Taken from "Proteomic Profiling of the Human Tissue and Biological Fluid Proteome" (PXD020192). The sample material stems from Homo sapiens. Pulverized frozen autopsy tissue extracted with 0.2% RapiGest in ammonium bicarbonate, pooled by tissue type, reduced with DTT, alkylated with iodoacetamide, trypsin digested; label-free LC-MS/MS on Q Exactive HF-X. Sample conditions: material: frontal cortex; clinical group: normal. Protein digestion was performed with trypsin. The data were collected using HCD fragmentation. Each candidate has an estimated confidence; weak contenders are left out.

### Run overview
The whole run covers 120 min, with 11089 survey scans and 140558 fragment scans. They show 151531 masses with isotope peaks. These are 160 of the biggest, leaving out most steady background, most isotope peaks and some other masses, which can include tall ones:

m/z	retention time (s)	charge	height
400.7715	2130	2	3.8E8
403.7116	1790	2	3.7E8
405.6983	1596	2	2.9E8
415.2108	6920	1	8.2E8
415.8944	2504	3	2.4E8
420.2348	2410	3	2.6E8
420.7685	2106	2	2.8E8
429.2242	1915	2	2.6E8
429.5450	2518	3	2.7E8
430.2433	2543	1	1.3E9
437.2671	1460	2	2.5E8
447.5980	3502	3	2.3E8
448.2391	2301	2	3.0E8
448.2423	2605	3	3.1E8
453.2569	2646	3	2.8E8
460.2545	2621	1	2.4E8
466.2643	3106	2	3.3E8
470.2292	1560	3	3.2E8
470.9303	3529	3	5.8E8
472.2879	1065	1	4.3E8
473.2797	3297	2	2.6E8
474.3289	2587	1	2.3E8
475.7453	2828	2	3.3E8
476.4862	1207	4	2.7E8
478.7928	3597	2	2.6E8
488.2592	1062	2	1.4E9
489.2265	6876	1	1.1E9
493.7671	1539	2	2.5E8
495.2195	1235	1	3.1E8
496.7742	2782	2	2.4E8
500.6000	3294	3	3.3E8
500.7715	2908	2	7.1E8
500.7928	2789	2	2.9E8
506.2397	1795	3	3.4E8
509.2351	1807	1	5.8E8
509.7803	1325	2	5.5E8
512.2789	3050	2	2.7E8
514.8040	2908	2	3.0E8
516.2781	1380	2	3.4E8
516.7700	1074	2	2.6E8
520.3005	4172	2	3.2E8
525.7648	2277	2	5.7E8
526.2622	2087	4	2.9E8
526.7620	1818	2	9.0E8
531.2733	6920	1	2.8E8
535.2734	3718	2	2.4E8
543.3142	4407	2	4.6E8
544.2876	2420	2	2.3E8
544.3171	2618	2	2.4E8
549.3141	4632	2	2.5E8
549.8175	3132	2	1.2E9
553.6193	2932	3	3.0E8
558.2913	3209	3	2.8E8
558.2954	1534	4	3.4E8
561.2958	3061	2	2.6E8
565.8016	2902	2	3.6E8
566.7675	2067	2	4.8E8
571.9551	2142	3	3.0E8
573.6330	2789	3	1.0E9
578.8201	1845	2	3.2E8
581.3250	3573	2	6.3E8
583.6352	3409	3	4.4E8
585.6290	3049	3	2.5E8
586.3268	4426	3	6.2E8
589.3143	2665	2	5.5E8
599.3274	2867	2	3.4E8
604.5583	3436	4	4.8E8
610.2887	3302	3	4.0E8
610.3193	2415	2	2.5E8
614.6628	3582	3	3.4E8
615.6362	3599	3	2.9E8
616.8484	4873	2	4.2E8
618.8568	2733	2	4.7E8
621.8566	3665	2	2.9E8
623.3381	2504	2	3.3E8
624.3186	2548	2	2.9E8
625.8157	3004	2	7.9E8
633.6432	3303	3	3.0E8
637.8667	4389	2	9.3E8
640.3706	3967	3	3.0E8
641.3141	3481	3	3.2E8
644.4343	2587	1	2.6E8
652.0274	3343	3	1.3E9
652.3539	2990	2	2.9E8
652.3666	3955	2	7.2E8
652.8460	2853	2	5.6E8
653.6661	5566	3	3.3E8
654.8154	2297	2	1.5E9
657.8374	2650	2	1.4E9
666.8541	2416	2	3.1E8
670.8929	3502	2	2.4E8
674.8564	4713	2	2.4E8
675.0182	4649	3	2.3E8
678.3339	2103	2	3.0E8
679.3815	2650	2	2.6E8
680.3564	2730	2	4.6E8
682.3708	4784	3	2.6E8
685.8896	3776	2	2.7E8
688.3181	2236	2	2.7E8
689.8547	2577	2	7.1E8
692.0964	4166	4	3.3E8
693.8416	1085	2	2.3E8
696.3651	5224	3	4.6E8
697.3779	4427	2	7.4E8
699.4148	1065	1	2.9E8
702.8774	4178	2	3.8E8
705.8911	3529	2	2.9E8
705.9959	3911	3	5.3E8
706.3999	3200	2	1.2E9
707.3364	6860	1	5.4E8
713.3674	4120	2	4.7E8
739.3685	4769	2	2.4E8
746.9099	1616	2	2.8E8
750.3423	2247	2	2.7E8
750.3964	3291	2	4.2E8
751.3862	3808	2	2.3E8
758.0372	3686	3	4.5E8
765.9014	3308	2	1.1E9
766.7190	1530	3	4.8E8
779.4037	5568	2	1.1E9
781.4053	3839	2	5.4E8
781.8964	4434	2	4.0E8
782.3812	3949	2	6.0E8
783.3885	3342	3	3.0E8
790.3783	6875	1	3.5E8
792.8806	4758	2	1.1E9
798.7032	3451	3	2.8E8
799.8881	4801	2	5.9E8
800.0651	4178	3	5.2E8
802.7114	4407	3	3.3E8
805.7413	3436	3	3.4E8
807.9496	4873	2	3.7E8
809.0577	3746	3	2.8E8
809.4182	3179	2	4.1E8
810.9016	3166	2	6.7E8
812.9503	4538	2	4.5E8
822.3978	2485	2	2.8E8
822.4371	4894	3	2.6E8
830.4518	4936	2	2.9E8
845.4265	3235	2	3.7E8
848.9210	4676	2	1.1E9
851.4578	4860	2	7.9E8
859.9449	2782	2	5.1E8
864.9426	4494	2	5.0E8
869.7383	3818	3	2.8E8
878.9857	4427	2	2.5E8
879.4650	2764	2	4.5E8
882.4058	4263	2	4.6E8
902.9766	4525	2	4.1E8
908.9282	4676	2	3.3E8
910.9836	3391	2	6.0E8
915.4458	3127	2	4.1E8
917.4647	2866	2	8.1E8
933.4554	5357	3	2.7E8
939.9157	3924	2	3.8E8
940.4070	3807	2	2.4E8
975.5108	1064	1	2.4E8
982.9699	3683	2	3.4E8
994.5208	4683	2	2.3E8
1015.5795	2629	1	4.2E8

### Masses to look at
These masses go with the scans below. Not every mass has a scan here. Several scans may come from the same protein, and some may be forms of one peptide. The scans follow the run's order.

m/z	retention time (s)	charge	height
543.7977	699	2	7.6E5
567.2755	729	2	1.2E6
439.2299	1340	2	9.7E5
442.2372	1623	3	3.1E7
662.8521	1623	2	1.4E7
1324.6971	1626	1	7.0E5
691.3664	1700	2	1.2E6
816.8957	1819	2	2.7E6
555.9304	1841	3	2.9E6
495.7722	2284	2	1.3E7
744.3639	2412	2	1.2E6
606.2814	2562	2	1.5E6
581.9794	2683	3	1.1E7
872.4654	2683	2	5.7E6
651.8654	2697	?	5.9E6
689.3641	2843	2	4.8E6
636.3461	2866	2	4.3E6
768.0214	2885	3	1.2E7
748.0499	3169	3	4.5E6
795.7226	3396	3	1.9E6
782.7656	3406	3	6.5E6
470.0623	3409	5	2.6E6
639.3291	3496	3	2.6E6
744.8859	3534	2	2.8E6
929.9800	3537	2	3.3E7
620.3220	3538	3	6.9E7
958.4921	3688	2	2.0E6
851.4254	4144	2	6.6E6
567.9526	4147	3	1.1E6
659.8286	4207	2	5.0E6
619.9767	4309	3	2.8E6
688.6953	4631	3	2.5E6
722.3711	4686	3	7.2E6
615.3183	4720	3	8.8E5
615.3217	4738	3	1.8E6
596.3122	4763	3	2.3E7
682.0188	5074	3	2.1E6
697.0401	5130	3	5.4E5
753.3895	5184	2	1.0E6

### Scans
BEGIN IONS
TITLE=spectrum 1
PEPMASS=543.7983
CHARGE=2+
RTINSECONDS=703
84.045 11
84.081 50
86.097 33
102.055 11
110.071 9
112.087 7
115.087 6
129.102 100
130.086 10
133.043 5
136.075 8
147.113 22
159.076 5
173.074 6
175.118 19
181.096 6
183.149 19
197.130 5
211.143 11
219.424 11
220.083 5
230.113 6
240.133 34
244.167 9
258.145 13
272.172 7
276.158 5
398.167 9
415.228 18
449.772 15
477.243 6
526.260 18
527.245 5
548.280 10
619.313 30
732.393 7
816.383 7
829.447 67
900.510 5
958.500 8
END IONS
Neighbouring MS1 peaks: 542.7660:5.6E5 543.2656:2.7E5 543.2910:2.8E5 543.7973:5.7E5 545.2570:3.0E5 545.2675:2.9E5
Shortlist:
1. KEPIAASTNR	99%
Source protein: Spectrin alpha chain, non-erythrocytic 1 (SPTAN1, Q13813)
Annotation: y1 at 175.118, y4 at 477.243, y5 at 548.280, y6 at 619.313, y7 at 732.393, y8 at 829.447, y8 2+ at 415.228, y9 at 958.500, b2 at 258.145, b2-H2O at 240.133, int(AAS) at 230.113, immonium E-H2O at 84.045, immonium K-NH3 at 84.081, immonium L/I at 86.097, immonium E at 102.055, immonium R-NH3 at 112.087

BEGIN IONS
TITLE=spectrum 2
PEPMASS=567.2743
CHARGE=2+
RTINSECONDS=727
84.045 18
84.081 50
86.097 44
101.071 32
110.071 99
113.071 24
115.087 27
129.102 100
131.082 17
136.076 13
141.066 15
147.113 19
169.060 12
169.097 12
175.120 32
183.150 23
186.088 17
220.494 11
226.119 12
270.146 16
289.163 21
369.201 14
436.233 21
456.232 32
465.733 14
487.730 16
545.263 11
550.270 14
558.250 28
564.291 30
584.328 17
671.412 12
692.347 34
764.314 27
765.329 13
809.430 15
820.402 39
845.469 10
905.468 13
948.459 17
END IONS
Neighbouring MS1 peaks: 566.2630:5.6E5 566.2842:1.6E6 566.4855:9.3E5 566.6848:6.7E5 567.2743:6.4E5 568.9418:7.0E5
Shortlist:
1. ANQQQQFNR	99%
Source protein: Spectrin alpha chain, non-erythrocytic 1 (SPTAN1, Q13813)
Annotation: y1 at 175.120, y2 at 289.163, y3 at 436.233, y4 at 564.291, y5 at 692.347, y6 at 820.402, y7 at 948.459, b2 at 186.088, b2-NH3 at 169.060, immonium Q-NH3 at 84.045, immonium Q at 101.071

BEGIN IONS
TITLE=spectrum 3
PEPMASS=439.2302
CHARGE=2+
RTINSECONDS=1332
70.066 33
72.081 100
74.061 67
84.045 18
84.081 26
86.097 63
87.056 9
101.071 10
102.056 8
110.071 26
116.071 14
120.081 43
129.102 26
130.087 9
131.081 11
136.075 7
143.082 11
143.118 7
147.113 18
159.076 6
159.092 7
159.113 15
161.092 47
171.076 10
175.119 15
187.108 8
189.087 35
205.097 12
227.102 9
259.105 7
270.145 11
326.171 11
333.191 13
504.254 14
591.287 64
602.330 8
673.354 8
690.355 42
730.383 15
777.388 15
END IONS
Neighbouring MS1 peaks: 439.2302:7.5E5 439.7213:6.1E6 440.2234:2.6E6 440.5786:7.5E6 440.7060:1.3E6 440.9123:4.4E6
Shortlist:
1. FGAAEVQR	70%
Source protein: Spectrin alpha chain, non-erythrocytic 1 (SPTAN1, Q13813), if the peptide is right
Annotation: y1 at 175.119, y5 at 602.330, y6 at 673.354, y7 at 730.383, b2 at 205.097, immonium V at 72.081, immonium E-H2O at 84.045, immonium Q at 101.071, immonium E at 102.056, immonium F at 120.081

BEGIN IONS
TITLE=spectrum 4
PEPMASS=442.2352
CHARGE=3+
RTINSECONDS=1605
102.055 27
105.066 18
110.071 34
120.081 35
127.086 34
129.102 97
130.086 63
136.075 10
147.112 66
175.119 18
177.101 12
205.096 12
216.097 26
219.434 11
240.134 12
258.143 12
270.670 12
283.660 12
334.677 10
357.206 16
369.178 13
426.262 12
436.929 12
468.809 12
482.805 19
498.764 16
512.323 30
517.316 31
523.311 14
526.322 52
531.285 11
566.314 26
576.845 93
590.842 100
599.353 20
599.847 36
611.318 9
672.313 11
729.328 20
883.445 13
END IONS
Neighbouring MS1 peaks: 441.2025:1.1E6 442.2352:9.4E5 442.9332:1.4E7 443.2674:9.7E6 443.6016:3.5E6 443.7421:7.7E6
Shortlist:
1. SQLLGSAHEVQR	90%
Source protein: Spectrin alpha chain, non-erythrocytic 1 (SPTAN1, Q13813)
Annotation: y1 at 175.119, y4 at 531.285, y5 2+ at 334.677, y9 2+ at 498.764, b2 at 216.097, immonium E at 102.055, immonium H at 110.071

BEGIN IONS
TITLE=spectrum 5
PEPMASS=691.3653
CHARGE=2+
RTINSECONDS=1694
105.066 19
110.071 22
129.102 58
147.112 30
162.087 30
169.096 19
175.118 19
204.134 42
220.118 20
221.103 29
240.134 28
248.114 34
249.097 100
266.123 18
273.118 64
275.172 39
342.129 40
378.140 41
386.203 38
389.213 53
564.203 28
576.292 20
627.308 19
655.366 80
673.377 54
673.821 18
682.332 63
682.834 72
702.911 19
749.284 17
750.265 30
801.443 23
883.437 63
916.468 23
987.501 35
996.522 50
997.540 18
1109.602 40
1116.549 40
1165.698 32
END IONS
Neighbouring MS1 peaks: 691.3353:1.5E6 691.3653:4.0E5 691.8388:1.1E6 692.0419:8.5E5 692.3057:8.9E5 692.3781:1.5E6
Shortlist:
1. (cam)-SQLLGSAHEVQR	30%
2. KEQLDSGHRPSK	10%
Source protein: Spectrin alpha chain, non-erythrocytic 1 (SPTAN1, Q13813), if the peptide is right
Annotation (best match): y1 at 175.118, y8 at 883.437, y9 at 996.522, y10 at 1109.602, b2 at 273.118, b3 at 386.203, immonium H at 110.071

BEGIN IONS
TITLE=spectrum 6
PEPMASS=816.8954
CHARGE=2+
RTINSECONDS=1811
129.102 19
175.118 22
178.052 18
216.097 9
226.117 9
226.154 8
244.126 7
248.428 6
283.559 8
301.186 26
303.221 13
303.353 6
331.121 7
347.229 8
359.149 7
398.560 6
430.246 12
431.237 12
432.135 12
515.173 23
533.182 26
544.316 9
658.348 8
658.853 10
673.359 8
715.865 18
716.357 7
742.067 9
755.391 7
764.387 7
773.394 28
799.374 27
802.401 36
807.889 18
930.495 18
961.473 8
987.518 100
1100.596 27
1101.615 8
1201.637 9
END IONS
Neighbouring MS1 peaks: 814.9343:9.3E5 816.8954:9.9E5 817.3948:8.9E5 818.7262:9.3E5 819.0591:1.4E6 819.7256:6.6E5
Shortlist:
1. SDDNTIGKEEIQQR	99%
Source protein: Spectrin alpha chain, non-erythrocytic 1 (SPTAN1, Q13813)
Annotation: y1 at 175.118, y3 at 431.237, y4 at 544.316, y5 at 673.359, y6 at 802.401, y7 at 930.495, y8 at 987.518, y9 at 1100.596, y10 at 1201.637, y11 2+ at 658.348, y12 2+ at 715.865, b4 at 432.135, b5 at 533.182, b5-H2O at 515.173, parent-H2O 2+ at 807.889, int(NT) at 216.097, int(DNT) at 331.121, y11 2+ 13C at 658.853

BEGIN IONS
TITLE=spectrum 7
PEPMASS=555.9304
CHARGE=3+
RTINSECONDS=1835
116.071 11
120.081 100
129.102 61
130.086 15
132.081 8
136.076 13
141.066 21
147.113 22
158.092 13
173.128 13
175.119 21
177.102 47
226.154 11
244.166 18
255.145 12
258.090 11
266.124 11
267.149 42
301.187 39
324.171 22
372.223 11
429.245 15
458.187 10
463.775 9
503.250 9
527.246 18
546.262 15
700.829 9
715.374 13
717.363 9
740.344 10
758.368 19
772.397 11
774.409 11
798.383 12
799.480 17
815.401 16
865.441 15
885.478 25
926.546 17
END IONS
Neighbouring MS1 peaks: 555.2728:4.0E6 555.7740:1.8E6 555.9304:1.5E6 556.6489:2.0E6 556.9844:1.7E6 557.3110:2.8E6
Shortlist:
1. HQAFEAELH(cam)ANADR	40%
Source protein: Spectrin alpha chain, non-erythrocytic 1 (SPTAN1, Q13813), if the peptide is right
Annotation: y1 at 175.119, y5 at 546.262, y6 at 740.344, y12 2+ at 700.829, b2 at 266.124, y1-NH3 at 158.092, immonium F at 120.081

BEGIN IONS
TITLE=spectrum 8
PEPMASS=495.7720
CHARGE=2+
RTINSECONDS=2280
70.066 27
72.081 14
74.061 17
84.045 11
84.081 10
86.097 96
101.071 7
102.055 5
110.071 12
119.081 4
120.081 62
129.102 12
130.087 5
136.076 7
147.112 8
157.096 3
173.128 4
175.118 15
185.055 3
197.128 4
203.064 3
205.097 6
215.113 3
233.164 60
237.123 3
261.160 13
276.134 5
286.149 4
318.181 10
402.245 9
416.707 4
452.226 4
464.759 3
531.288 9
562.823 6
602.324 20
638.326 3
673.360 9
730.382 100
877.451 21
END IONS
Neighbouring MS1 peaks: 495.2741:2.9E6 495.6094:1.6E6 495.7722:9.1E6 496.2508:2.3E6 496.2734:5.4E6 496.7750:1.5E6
Shortlist:
1. LFGAAEVQR	99%
Source protein: Spectrin alpha chain, non-erythrocytic 1 (SPTAN1, Q13813)
Annotation: y1 at 175.118, y3 at 402.245, y4 at 531.288, y5 at 602.324, y6 at 673.360, y7 at 730.382, y8 at 877.451, b2 at 261.160, b3 at 318.181, y2-NH3 at 286.149, a2 at 233.164, int(FG) at 205.097, int(FGA) at 276.134, immonium V at 72.081, immonium E-H2O at 84.045, immonium L/I at 86.097, immonium Q at 101.071, immonium E at 102.055, immonium F at 120.081

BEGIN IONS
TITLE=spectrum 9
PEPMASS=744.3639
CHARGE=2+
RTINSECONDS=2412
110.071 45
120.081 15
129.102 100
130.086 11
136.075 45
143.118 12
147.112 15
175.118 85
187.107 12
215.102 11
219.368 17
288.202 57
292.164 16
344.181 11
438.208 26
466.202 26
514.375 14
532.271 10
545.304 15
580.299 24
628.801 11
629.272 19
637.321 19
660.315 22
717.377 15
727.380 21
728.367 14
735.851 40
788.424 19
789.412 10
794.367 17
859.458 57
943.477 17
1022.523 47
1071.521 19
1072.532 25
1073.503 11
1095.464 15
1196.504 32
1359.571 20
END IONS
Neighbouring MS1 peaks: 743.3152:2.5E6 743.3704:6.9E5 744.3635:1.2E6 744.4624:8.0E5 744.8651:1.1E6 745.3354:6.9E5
Shortlist:
1. DVNHYAKDEVAAR	99%
Source protein: Spectrin alpha chain, non-erythrocytic 1 (SPTAN1, Q13813)
Annotation: y1 at 175.118, y5 at 545.304, y7 at 788.424, y8 at 859.458, y9 at 1022.523, y10 2+ at 580.299, y11 2+ at 637.321, b2 at 215.102, b4 at 466.202, b5 at 629.272, y11-NH3 2+ at 628.801, a2 at 187.107, a4 at 438.208, parent-NH3 2+ at 735.851, immonium H at 110.071, immonium Y at 136.075

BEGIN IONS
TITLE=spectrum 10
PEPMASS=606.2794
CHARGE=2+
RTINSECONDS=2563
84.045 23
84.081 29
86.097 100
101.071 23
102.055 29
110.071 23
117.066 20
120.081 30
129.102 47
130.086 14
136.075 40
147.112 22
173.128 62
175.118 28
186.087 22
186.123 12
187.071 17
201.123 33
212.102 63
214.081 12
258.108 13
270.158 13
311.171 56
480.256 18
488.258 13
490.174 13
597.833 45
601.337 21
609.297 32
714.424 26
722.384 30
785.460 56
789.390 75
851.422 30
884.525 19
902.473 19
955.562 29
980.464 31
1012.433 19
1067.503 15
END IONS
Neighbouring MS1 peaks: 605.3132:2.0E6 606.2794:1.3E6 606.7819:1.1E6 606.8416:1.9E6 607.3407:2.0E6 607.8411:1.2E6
Shortlist:
1. (cam)-SSEEIESAFR	85%
Source protein: Spectrin alpha chain, non-erythrocytic 1 (SPTAN1, Q13813)
Annotation: y1 at 175.118, y4 at 480.256, y5 at 609.297, y6 at 722.384, y7 at 851.422, y8 at 980.464, y9 at 1067.503, b4 at 490.174, b2-H2O at 214.081, a1 at 117.066, immonium E-H2O at 84.045, immonium L/I at 86.097, immonium E at 102.055, immonium F at 120.081

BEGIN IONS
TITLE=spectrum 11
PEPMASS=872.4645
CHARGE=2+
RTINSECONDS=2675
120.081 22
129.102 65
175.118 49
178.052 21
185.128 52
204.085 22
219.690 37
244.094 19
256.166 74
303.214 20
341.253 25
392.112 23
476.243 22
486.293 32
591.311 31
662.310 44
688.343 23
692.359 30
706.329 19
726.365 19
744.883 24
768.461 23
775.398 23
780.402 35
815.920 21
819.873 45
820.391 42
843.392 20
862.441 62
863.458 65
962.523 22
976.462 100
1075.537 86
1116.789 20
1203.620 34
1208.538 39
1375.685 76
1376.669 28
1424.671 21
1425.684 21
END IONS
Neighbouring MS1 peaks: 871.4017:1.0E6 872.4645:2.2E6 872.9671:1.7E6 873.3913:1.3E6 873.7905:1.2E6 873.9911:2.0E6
Shortlist:
1. LAALGDKVNSLGETAER	99%
Source protein: Spectrin alpha chain, non-erythrocytic 1 (SPTAN1, Q13813)
Annotation: y1 at 175.118, y4 at 476.243, y6 at 662.310, y7 at 775.398, y8 at 862.441, y9 at 976.462, y10 at 1075.537, y11 at 1203.620, y13 at 1375.685, y13 2+ at 688.343, y14 2+ at 744.883, y15 2+ at 780.402, y16 2+ at 815.920, b2 at 185.128, b3 at 256.166, b8 at 768.461, parent-H2O 2+ at 863.458

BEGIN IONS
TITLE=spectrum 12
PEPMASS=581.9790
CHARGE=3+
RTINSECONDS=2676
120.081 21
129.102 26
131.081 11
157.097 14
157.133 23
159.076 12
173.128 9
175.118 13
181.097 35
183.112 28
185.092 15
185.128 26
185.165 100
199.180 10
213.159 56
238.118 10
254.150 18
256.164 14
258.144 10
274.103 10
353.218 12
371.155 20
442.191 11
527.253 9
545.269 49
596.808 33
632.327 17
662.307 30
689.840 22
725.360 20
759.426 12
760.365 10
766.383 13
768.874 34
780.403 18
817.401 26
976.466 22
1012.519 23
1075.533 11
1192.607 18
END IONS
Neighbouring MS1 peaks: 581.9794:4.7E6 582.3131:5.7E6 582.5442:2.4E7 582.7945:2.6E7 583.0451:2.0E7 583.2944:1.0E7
The same neutral mass as scan 11, at another charge and at about the same time. Recurring here: that scan's b2, b3, y1, y6, y9, y10 and y15 2+.
Shortlist:
1. LAALGDKVNSLGETAER	90%
Source protein: Spectrin alpha chain, non-erythrocytic 1 (SPTAN1, Q13813)
Annotation: y1 at 175.118, y6 at 662.307, y9 at 976.466, y10 at 1075.533, y15 2+ at 780.403, b2 at 185.128, b3 at 256.164, a2 at 157.133

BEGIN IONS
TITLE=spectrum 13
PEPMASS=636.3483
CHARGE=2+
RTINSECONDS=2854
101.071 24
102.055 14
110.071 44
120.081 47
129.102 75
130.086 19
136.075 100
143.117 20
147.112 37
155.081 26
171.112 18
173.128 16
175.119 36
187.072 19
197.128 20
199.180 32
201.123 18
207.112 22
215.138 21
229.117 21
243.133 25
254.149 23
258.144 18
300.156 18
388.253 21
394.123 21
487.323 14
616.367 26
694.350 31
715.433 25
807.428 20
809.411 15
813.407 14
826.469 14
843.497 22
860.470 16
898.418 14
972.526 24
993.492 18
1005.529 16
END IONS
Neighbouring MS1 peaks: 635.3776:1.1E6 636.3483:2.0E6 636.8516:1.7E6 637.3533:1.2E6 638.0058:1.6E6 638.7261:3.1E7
Shortlist:
1. ADLEQVEVLQK	99%
Source protein: Spectrin alpha chain, non-erythrocytic 1 (SPTAN1, Q13813)
Annotation: y1 at 147.112, y3 at 388.253, y4 at 487.323, y5 at 616.367, y6 at 715.433, y7 at 843.497, y8 at 972.526, b2 at 187.072, b3 at 300.156, y1-H2O at 129.102, y1-NH3 at 130.086, y2-NH3 at 258.144, y7-NH3 at 826.469, immonium Q at 101.071, immonium E at 102.055

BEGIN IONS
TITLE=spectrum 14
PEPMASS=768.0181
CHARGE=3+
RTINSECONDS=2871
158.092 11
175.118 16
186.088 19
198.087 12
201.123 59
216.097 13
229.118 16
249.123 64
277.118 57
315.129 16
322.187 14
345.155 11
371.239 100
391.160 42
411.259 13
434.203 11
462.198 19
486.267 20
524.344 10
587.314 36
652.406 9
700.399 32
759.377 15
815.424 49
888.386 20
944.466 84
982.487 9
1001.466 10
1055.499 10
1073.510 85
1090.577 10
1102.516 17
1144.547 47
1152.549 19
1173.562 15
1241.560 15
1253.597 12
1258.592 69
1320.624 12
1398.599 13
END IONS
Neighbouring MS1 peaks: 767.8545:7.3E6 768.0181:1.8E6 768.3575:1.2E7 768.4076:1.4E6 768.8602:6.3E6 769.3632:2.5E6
Shortlist:
1. DLNSQADSLM(cam)TSSAFDTSQVK	25%
2. DLNSQAD(cam)SLMTSSAFDTSQVK	5%
3. (cam)-DLNSQADSLMTSSAFDTSQVK	5%
Source protein: Spectrin alpha chain, non-erythrocytic 1 (SPTAN1, Q13813), if the peptide is right
Annotation (best match): y9 at 982.487, b2 at 229.118, y11-H2O at 1152.549, a2 at 201.123

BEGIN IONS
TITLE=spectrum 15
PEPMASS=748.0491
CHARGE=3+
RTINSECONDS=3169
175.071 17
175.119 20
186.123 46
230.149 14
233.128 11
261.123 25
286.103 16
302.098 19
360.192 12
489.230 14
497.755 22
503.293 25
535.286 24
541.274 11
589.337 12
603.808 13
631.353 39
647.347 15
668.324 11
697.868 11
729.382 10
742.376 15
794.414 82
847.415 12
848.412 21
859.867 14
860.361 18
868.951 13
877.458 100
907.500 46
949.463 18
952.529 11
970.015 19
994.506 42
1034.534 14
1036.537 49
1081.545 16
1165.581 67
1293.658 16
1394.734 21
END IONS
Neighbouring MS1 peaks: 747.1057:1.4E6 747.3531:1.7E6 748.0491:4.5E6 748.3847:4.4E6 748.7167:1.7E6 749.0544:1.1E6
Shortlist:
1. SSEGKPYVTKEELYQNLTR	99%
Source protein: Spectrin alpha chain, non-erythrocytic 1 (SPTAN1, Q13813)
Annotation: y1 at 175.119, y4 at 503.293, y5 at 631.353, y6 at 794.414, y7 at 907.500, y8 at 1036.537, y9 at 1165.581, y10 2+ at 647.347, y11 at 1394.734, y11 2+ at 697.868, y14 2+ at 877.458, y16 2+ at 970.015, b2 at 175.071, b5 at 489.230, b8 at 848.412, b9 at 949.463, b11 2+ at 603.808, b12 2+ at 668.324, y3-H2O 2+ at 186.123, y14-NH3 2+ at 868.951, b3-H2O at 286.103, parent-NH3 3+ at 742.376, int(TK) at 230.149, int(PY-CO) at 233.128, int(PY) at 261.123, int(PYV) at 360.192, int(PYVTK) at 589.337

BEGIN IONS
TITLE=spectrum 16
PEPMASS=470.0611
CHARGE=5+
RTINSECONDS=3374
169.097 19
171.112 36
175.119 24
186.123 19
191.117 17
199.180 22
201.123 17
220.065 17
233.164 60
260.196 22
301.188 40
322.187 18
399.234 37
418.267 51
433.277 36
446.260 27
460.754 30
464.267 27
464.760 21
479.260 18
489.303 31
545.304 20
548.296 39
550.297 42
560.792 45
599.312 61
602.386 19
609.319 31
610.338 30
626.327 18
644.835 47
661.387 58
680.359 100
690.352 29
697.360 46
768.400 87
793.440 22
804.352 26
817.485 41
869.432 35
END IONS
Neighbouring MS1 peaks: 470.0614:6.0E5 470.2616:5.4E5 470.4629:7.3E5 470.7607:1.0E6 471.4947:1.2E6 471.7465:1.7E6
Shortlist:
1. RLEAELAAHEPAIQGVLDTGKK	90%
Source protein: Spectrin alpha chain, non-erythrocytic 1 (SPTAN1, Q13813)
Annotation: y4 at 433.277, y5 at 548.296, y6 at 661.387, y8 at 817.485, b3 at 399.234, b5 at 599.312, b10 2+ at 560.792, b11 2+ at 609.319, b12 2+ at 644.835, y6-H2O 2+ at 322.187, y9-H2O 2+ at 464.267, y9-NH3 2+ at 464.760, b3-H2O 2+ at 191.117

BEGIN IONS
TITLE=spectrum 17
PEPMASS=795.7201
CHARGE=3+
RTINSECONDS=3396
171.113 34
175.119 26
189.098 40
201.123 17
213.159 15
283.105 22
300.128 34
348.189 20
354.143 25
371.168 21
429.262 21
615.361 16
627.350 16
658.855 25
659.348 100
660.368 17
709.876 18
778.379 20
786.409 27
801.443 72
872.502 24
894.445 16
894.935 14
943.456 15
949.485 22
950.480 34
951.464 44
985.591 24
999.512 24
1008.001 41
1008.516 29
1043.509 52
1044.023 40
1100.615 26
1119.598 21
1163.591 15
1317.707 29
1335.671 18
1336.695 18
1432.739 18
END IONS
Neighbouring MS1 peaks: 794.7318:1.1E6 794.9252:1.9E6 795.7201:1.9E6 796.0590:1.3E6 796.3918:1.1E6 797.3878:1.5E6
Shortlist:
1. (cam)-NQALNTDNYGHDLASVQALQR	30%
Source protein: Spectrin alpha chain, non-erythrocytic 1 (SPTAN1, Q13813), if the peptide is right
Annotation: y1 at 175.119, y5 at 615.361, y8 at 872.502, y9 at 985.591, y10 at 1100.615, y14 2+ at 786.409, y16 2+ at 894.445, y17 2+ at 951.464, y18 2+ at 1008.001, y19 2+ at 1043.509, b2 at 300.128, b3 at 371.168, y18-NH3 2+ at 999.512, b2-NH3 at 283.105, b3-NH3 at 354.143

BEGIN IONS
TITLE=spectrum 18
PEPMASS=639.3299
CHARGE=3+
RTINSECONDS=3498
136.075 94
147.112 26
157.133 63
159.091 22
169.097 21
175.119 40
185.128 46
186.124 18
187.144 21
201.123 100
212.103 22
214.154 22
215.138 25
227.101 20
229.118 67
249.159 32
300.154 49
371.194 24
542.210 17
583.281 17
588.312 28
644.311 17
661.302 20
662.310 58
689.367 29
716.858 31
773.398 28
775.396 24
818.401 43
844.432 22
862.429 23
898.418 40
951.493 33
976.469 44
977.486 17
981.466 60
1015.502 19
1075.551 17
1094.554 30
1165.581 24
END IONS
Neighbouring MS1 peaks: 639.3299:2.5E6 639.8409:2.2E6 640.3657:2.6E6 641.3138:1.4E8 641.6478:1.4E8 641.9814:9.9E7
Relative to scan 12, the neutral mass is about 172.05 Da heavier. Shared peaks include scan 12's y1, y6, y9 and y10.
Shortlist:
1. DLAALGDK(cam)VNSLGETAER	50%
2. DLAALGD(cam)KVNSLGETAER	20%
Source protein: Spectrin alpha chain, non-erythrocytic 1 (SPTAN1, Q13813), if the peptide is right
Annotation (best match): y1 at 175.119, y6 at 662.310, y7 at 775.396, y8 at 862.429, y9 at 976.469, y10 at 1075.551, y13 2+ at 716.858, y14 2+ at 773.398, y16 2+ at 844.432, b2 at 229.118, b3 at 300.154, b4 at 371.194, y6-H2O at 644.311, a2 at 201.123, int(LA-CO) at 157.133, int(LA) at 185.128

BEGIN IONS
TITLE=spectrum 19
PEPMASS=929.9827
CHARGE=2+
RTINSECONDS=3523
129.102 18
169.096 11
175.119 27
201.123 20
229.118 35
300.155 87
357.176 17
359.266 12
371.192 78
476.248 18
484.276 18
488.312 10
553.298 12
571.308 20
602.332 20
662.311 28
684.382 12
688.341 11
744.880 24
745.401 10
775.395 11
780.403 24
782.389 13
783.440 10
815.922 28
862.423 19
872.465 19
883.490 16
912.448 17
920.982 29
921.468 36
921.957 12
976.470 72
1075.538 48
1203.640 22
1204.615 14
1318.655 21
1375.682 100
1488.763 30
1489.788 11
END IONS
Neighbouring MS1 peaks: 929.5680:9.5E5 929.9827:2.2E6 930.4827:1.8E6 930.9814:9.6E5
Against scan 12, the neutral mass is about 115.04 Da heavier. Shared peaks include that scan's y1, y6, y9, y10 and y15 2+. Moved by the same mass: scan 12's b2 to 300.155 (b3 here), b3 to 371.192 (b4 here).
Shortlist:
1. DLAALGDKVNSLGETAER	99%
Source protein: Spectrin alpha chain, non-erythrocytic 1 (SPTAN1, Q13813)
Annotation: y1 at 175.119, y4 at 476.248, y6 at 662.311, y7 at 775.395, y8 at 862.423, y9 at 976.470, y10 at 1075.538, y11 at 1203.640, y12 at 1318.655, y13 at 1375.682, y13 2+ at 688.341, y14 at 1488.763, y14 2+ at 744.880, y15 2+ at 780.403, y16 2+ at 815.922, y17 2+ at 872.465, b2 at 229.118, b3 at 300.155, b4 at 371.192, b5 at 484.276, b9 at 883.490, a2 at 201.123, parent-H2O 2+ at 920.982, parent-NH3 2+ at 921.468, int(ALGD) at 357.176

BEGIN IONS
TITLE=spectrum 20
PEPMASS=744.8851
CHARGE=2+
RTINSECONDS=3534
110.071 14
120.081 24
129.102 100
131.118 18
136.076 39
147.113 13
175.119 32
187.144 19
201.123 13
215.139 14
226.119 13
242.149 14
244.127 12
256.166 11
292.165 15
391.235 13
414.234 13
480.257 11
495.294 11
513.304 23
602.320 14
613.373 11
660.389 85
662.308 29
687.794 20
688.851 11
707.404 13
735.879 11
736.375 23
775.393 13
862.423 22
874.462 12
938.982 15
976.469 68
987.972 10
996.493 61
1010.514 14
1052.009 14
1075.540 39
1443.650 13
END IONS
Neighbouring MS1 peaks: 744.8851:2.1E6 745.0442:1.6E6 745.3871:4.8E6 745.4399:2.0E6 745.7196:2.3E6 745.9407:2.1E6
Against scan 11, the neutral mass is about 255.16 Da lighter. Recurring here: that scan's y1, y6, y7, y8, y9 and y10. Moved by the same mass: that scan's b8 to 513.304 (b5 here).
Shortlist:
1. LGDKVNSLGETAER	99%
Source protein: Spectrin alpha chain, non-erythrocytic 1 (SPTAN1, Q13813)
Annotation: y1 at 175.119, y6 at 662.308, y7 at 775.393, y8 at 862.423, y9 at 976.469, y10 at 1075.540, y11 2+ at 602.320, b4 at 414.234, b5 at 513.304, b5-H2O at 495.294, b10-NH3 at 996.493, parent-H2O 2+ at 735.879, parent-NH3 2+ at 736.375

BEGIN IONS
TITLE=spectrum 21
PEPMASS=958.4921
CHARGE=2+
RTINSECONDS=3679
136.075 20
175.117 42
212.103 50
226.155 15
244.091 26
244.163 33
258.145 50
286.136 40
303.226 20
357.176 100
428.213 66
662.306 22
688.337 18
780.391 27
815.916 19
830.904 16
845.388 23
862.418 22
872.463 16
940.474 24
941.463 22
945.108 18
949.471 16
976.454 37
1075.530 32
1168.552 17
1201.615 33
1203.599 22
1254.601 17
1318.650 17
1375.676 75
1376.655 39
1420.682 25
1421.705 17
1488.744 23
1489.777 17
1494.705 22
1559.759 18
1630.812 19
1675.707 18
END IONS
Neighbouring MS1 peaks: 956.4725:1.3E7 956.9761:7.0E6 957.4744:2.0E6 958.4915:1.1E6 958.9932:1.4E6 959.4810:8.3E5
Against scan 19, the neutral mass is about 57.02 Da heavier. The peaks in common include scan 19's y10, y12, y13, y13 2+, y14, y15 2+, y16 2+ and y17 2+. Shifted by that mass: scan 19's b2 to 286.136, b3 to 357.176, b4 to 428.213.
Shortlist:
1. (cam)-DLAALGDKVNSLGETAER	75%
2. D(cam)LAALGDKVNSLGETAER	10%
Source protein: Spectrin alpha chain, non-erythrocytic 1 (SPTAN1, Q13813)
Annotation (best match): y1 at 175.117, y6 at 662.306, y8 at 862.418, y9 at 976.454, y10 at 1075.530, y11 at 1203.599, y12 at 1318.650, y13 at 1375.676, y13 2+ at 688.337, y14 at 1488.744, y15 at 1559.759, y15 2+ at 780.391, y16 at 1630.812, y16 2+ at 815.916, y17 2+ at 872.463, b2 at 286.136, b3 at 357.176, b4 at 428.213, y8-NH3 at 845.388, a2 at 258.145, parent-H2O 2+ at 949.471

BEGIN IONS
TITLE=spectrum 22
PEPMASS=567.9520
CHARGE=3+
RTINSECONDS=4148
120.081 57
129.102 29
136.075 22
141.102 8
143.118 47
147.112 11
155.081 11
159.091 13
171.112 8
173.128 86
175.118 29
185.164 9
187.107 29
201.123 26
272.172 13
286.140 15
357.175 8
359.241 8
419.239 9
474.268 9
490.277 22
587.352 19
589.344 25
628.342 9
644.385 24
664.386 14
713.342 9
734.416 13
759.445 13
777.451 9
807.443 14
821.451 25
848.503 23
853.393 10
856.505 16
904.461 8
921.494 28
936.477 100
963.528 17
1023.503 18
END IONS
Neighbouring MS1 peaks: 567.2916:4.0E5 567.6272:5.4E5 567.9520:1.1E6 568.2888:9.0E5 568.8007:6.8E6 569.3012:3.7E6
Shortlist:
1. IWC(cam)SDPSPGIVAFPR	99%
Source protein: BDNF/NT-3 growth factors receptor (NTRK2, Q16620)
Annotation: y1 at 175.118, y2 at 272.172, y3 at 419.239, y4 at 490.277, y5 at 589.344, y7 at 759.445, y8 at 856.505, immonium F at 120.081, immonium W at 159.091

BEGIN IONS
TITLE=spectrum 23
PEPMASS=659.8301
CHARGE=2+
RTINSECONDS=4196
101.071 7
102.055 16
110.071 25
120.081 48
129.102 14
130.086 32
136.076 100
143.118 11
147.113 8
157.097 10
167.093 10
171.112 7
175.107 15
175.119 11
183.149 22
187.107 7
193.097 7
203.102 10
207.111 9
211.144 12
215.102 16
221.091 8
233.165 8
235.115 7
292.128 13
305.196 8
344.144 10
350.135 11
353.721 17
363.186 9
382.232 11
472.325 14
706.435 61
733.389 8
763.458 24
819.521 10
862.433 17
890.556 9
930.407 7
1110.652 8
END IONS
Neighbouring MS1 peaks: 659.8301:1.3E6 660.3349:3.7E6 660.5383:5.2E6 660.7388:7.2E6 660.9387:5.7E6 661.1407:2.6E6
Shortlist:
1. VDEIEAWISEK	99%
Source protein: Spectrin alpha chain, non-erythrocytic 1 (SPTAN1, Q13813)
Annotation: y1 at 147.113, y3 at 363.186, y6 at 733.389, y7 at 862.433, b2 at 215.102, b3 at 344.144, y1-H2O at 129.102, y1-NH3 at 130.086, a2 at 187.107, immonium E at 102.055

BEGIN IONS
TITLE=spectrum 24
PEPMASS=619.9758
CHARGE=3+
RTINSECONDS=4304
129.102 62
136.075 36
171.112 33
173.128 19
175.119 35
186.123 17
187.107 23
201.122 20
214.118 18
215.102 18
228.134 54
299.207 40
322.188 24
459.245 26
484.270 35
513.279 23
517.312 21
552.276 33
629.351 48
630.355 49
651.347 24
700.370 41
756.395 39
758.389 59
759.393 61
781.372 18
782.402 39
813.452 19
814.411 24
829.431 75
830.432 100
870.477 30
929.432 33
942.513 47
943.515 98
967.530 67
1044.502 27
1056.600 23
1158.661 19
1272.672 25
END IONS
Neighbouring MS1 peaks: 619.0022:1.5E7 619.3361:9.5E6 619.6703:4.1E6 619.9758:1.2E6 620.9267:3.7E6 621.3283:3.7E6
Shortlist:
1. (cam)-GRELPTAFDYVEFTR	55%
2. GRE(cam)LPTAFDYVEFTR	20%
Source protein: Spectrin alpha chain, non-erythrocytic 1 (SPTAN1, Q13813), if the peptide is right
Annotation (best match): y1 at 175.119, y4 at 552.276, y5 at 651.347, y6 at 814.411, y7 at 929.432, b4 at 513.279, b7 at 782.402, b9 at 1044.502, immonium Y at 136.075

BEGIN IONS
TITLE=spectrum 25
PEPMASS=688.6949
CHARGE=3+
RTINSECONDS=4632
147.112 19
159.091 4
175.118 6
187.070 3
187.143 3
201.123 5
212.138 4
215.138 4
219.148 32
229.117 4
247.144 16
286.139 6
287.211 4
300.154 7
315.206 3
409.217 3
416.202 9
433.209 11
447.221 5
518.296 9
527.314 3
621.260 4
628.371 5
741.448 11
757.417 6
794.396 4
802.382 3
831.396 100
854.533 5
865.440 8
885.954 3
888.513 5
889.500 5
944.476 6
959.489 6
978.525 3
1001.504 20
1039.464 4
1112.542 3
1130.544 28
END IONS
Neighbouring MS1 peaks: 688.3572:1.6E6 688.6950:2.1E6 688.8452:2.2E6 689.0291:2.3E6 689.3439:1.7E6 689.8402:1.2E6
Shortlist:
1. KGDILTLLNSTNKDWW(diox)K	20%
2. KGDILTLLNSTNKDW(diox)WK	20%
Source protein: Spectrin alpha chain, non-erythrocytic 1 (SPTAN1, Q13813), if the peptide is right
Annotation (best match): y1 at 147.112, y5 at 794.396, b5 at 527.314, b6 at 628.371, b7 at 741.448, b8 at 854.533, b14 2+ at 757.417, b16 2+ at 959.489, immonium W at 159.091

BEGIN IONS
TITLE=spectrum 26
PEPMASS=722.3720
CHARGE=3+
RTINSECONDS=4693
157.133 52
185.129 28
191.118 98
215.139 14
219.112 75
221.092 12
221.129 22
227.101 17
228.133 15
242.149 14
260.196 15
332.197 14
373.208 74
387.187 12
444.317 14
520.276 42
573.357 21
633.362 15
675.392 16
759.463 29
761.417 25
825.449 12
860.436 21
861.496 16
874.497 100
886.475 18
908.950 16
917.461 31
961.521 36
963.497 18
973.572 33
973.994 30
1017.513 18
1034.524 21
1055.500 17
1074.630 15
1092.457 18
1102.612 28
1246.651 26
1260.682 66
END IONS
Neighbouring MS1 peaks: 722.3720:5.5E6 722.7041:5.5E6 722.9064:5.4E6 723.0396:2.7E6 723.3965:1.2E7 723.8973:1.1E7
Shortlist:
1. AFLNTEDKGDSLDSVEALIK	90%
Source protein: Spectrin alpha chain, non-erythrocytic 1 (SPTAN1, Q13813)
Annotation: y2 at 260.196, y4 at 444.317, y5 at 573.357, y7 at 759.463, y8 at 874.497, y12 at 1246.651, y16 2+ at 860.436, y17 2+ at 917.461, y18 2+ at 973.994, b2 at 219.112, b3 at 332.197, y17-NH3 2+ at 908.950, a2 at 191.118, int(AL-CO) at 157.133, int(AL) at 185.129, int(LN) at 228.133, int(SVEA) at 387.187

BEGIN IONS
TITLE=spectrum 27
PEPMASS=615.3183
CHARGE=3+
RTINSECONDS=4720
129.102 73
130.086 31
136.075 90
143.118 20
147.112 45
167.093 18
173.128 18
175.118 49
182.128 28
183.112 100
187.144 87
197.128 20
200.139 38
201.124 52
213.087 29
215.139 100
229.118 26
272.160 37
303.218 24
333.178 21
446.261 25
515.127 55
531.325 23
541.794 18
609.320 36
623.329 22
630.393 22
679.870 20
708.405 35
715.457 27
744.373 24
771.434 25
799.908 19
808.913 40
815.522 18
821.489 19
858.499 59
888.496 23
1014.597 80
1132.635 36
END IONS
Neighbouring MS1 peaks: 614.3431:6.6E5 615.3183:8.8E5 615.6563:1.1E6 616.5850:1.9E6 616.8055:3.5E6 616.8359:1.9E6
Shortlist:
1. QVEELYH(cam)SLLELGEK	65%
2. QVEELYHSLLE(cam)LGEK	10%
Source protein: Spectrin alpha chain, non-erythrocytic 1 (SPTAN1, Q13813), if the peptide is right
Annotation (best match): y1 at 147.112, y3 at 333.178, y3 2+ at 167.093, y4 at 446.261, y8 at 888.496, y9 2+ at 541.794, y10 2+ at 623.329, y11 2+ at 679.870, y13 2+ at 808.913, y1-H2O at 129.102, y1-NH3 at 130.086, y13-H2O 2+ at 799.908, a2 at 200.139, parent-H2O 3+ at 609.320, immonium Y at 136.075

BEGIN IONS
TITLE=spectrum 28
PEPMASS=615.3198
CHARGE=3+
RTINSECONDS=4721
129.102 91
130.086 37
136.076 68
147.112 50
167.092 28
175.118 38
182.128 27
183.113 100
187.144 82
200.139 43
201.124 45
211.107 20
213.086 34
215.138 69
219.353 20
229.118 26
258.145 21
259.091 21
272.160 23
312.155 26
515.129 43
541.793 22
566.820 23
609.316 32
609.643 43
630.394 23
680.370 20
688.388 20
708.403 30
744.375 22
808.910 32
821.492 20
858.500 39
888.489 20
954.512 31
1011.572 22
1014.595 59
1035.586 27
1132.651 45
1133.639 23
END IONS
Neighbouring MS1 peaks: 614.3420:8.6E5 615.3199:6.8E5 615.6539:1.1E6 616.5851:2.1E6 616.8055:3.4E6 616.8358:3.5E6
Shortlist:
1. QVEELYH(cam)SLLELGEK	40%
Source protein: Spectrin alpha chain, non-erythrocytic 1 (SPTAN1, Q13813), if the peptide is right
Annotation: y1 at 147.112, y3 2+ at 167.092, y6 at 688.388, y8 at 888.489, y9 2+ at 541.793, y13 2+ at 808.910, y1-H2O at 129.102, y1-NH3 at 130.086, y2-H2O at 258.145, b2-NH3 at 211.107, a2 at 200.139, parent-H2O 3+ at 609.316, parent-NH3 3+ at 609.643, immonium Y at 136.076

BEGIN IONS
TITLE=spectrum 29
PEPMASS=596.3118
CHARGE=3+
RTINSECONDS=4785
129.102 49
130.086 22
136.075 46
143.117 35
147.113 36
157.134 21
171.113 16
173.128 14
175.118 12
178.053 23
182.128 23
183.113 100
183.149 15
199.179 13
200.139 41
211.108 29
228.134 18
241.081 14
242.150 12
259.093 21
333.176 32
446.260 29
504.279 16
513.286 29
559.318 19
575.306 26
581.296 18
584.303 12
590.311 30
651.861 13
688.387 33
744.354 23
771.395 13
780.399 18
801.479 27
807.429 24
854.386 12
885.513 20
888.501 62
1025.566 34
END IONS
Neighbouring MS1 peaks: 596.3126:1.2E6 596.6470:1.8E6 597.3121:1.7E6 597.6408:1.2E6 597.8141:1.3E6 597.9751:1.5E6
Shortlist:
1. QVEELYHSLLELGEK	99%
Source protein: Spectrin alpha chain, non-erythrocytic 1 (SPTAN1, Q13813)
Annotation: y1 at 147.113, y3 at 333.176, y4 at 446.260, y5 at 575.306, y6 at 688.387, y7 at 801.479, y8 at 888.501, y9 at 1025.566, y9 2+ at 513.286, y13 2+ at 780.399, b2 at 228.134, y1-H2O at 129.102, y1-NH3 at 130.086, y9-H2O 2+ at 504.279, y13-H2O 2+ at 771.395, b2-NH3 at 211.108, b5-H2O at 581.296, b6-H2O at 744.354, a2 at 200.139, parent-H2O 3+ at 590.311, int(LG-CO) at 143.117, int(LG) at 171.113, int(EE-H2O) at 241.081, int(EE) at 259.093, immonium Y at 136.075

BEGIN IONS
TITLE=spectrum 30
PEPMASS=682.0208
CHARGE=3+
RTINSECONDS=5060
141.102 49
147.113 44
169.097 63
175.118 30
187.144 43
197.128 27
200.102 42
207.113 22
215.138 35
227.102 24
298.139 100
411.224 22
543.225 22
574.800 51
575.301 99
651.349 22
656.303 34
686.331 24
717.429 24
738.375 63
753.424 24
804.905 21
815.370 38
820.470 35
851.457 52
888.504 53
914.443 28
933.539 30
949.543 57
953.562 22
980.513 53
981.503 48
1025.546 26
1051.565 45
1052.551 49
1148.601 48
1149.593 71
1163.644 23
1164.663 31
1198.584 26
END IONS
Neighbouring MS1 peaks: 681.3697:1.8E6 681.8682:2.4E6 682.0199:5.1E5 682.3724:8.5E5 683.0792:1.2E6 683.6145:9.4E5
Shortlist:
1. M(ox)KQVE(-h2o)ELYHSLLELGEK	20%
2. M(ox)KQVEE(-h2o)LYHSLLELGEK	20%
Source protein: Spectrin alpha chain, non-erythrocytic 1 (SPTAN1, Q13813), if the peptide is right
Annotation (best match): y1 at 147.113, y5 at 575.301, y8 at 888.504, y9 at 1025.546, y11 2+ at 651.349

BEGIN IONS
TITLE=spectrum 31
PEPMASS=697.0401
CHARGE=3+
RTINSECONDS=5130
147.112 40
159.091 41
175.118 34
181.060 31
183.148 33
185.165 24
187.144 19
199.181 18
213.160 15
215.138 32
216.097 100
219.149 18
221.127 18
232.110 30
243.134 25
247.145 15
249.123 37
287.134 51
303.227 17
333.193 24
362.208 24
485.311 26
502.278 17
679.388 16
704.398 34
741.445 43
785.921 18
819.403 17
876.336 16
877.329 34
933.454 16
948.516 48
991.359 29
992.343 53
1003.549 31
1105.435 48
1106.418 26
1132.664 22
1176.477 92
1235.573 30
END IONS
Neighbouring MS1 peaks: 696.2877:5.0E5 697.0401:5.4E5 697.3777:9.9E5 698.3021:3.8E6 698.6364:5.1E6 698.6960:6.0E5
Shortlist:
1. KGDILTLLNSTNK(cam)DWWK	30%
2. KGDILTLLNSTNKD(cam)WWK	10%
Source protein: Spectrin alpha chain, non-erythrocytic 1 (SPTAN1, Q13813), if the peptide is right
Annotation (best match): y1 at 147.112, y2 at 333.193, y5 at 819.403, y6 at 933.454, y9 at 1235.573, b7 at 741.445, b14 2+ at 785.921, immonium W at 159.091

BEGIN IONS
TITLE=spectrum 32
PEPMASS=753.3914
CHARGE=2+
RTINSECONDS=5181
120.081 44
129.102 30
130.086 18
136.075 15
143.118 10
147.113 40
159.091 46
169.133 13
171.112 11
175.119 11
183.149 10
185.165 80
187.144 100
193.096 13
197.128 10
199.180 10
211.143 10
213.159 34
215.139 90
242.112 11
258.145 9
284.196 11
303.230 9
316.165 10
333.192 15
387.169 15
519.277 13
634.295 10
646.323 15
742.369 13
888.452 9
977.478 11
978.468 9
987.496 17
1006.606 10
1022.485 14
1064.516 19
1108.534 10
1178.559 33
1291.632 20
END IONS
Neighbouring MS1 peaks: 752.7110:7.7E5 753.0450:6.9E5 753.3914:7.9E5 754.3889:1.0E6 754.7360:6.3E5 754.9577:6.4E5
Shortlist:
1. TLLNSTNKDWWK	99%
Source protein: Spectrin alpha chain, non-erythrocytic 1 (SPTAN1, Q13813)
Annotation: y1 at 147.113, y2 at 333.192, y3 at 519.277, y4 at 634.295, y7 at 977.478, y8 at 1064.516, y9 at 1178.559, y10 at 1291.632, y10 2+ at 646.323, b2 at 215.139, b9 at 987.496, y1-H2O at 129.102, y1-NH3 at 130.086, y2-NH3 at 316.165, b2-H2O at 197.128, a2 at 187.144, immonium W at 159.091

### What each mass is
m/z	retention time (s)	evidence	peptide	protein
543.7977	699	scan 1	KEPIAASTNR	SPTAN1
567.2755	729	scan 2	ANQQQQFNR	SPTAN1
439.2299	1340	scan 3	FGAAEVQR (uncertain)	SPTAN1, if the peptide is right
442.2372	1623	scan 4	SQLLGSAHEVQR	SPTAN1
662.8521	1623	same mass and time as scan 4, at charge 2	SQLLGSAHEVQR	SPTAN1
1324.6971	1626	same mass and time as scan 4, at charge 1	SQLLGSAHEVQR	SPTAN1
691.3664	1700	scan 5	(cam)-SQLLGSAHEVQR (only a guess)	SPTAN1, if the peptide is right
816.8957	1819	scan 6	SDDNTIGKEEIQQR	SPTAN1
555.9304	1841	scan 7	HQAFEAELH(cam)ANADR (only a guess)	SPTAN1, if the peptide is right
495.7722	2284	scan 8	LFGAAEVQR	SPTAN1
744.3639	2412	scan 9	DVNHYAKDEVAAR	SPTAN1
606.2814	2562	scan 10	(cam)-SSEEIESAFR	SPTAN1
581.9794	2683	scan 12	LAALGDKVNSLGETAER	SPTAN1
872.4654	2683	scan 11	LAALGDKVNSLGETAER	SPTAN1
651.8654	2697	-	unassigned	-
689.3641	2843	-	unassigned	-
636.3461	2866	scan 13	ADLEQVEVLQK	SPTAN1
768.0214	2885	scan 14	DLNSQADSLM(cam)TSSAFDTSQVK (only a guess)	SPTAN1, if the peptide is right
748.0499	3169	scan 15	SSEGKPYVTKEELYQNLTR	SPTAN1
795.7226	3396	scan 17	(cam)-NQALNTDNYGHDLASVQALQR (only a guess)	SPTAN1, if the peptide is right
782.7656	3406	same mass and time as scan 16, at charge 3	RLEAELAAHEPAIQGVLDTGKK	SPTAN1
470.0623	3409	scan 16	RLEAELAAHEPAIQGVLDTGKK	SPTAN1
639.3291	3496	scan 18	DLAALGDK(cam)VNSLGETAER (uncertain)	SPTAN1, if the peptide is right
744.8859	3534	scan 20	LGDKVNSLGETAER	SPTAN1
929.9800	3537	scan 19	DLAALGDKVNSLGETAER	SPTAN1
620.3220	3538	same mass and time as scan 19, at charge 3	DLAALGDKVNSLGETAER	SPTAN1
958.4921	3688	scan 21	(cam)-DLAALGDKVNSLGETAER (site uncertain)	SPTAN1
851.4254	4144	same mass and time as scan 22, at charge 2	IWC(cam)SDPSPGIVAFPR	NTRK2
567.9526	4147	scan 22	IWC(cam)SDPSPGIVAFPR	NTRK2
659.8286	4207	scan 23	VDEIEAWISEK	SPTAN1
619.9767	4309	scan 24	(cam)-GRELPTAFDYVEFTR (uncertain)	SPTAN1, if the peptide is right
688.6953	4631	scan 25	KGDILTLLNSTNKDWW(diox)K (only a guess)	SPTAN1, if the peptide is right
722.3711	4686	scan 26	AFLNTEDKGDSLDSVEALIK	SPTAN1
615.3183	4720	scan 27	QVEELYH(cam)SLLELGEK (uncertain)	SPTAN1, if the peptide is right
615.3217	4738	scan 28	QVEELYH(cam)SLLELGEK (only a guess)	SPTAN1, if the peptide is right
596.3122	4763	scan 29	QVEELYHSLLELGEK	SPTAN1
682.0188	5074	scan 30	M(ox)KQVE(-h2o)ELYHSLLELGEK (only a guess)	SPTAN1, if the peptide is right
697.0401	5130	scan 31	KGDILTLLNSTNK(cam)DWWK (only a guess)	SPTAN1, if the peptide is right
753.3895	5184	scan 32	TLLNSTNKDWWK	SPTAN1

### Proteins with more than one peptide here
- Scans 1, 2, 4, 6, 8, 9, 10, 11, 12, 13, 15, 16, 19, 20, 21, 23, 26, 29 and 32: 17 peptides of Spectrin alpha chain, non-erythrocytic 1 (SPTAN1, Q13813). These scans cover residues 251-259, 640-652, 677-685, 803-812, 995-1006, 1068-1082, 1121-1131, 1226-1237, 1281-1298, 1466-1485, 1560-1570, 1808-1829, 1831-1844, 2405-2414 and 2417-2435 of its 2472 residues. Scans 3, 5, 7, 14, 17, 18, 24, 25, 27, 28, 30 and 31 may belong here too.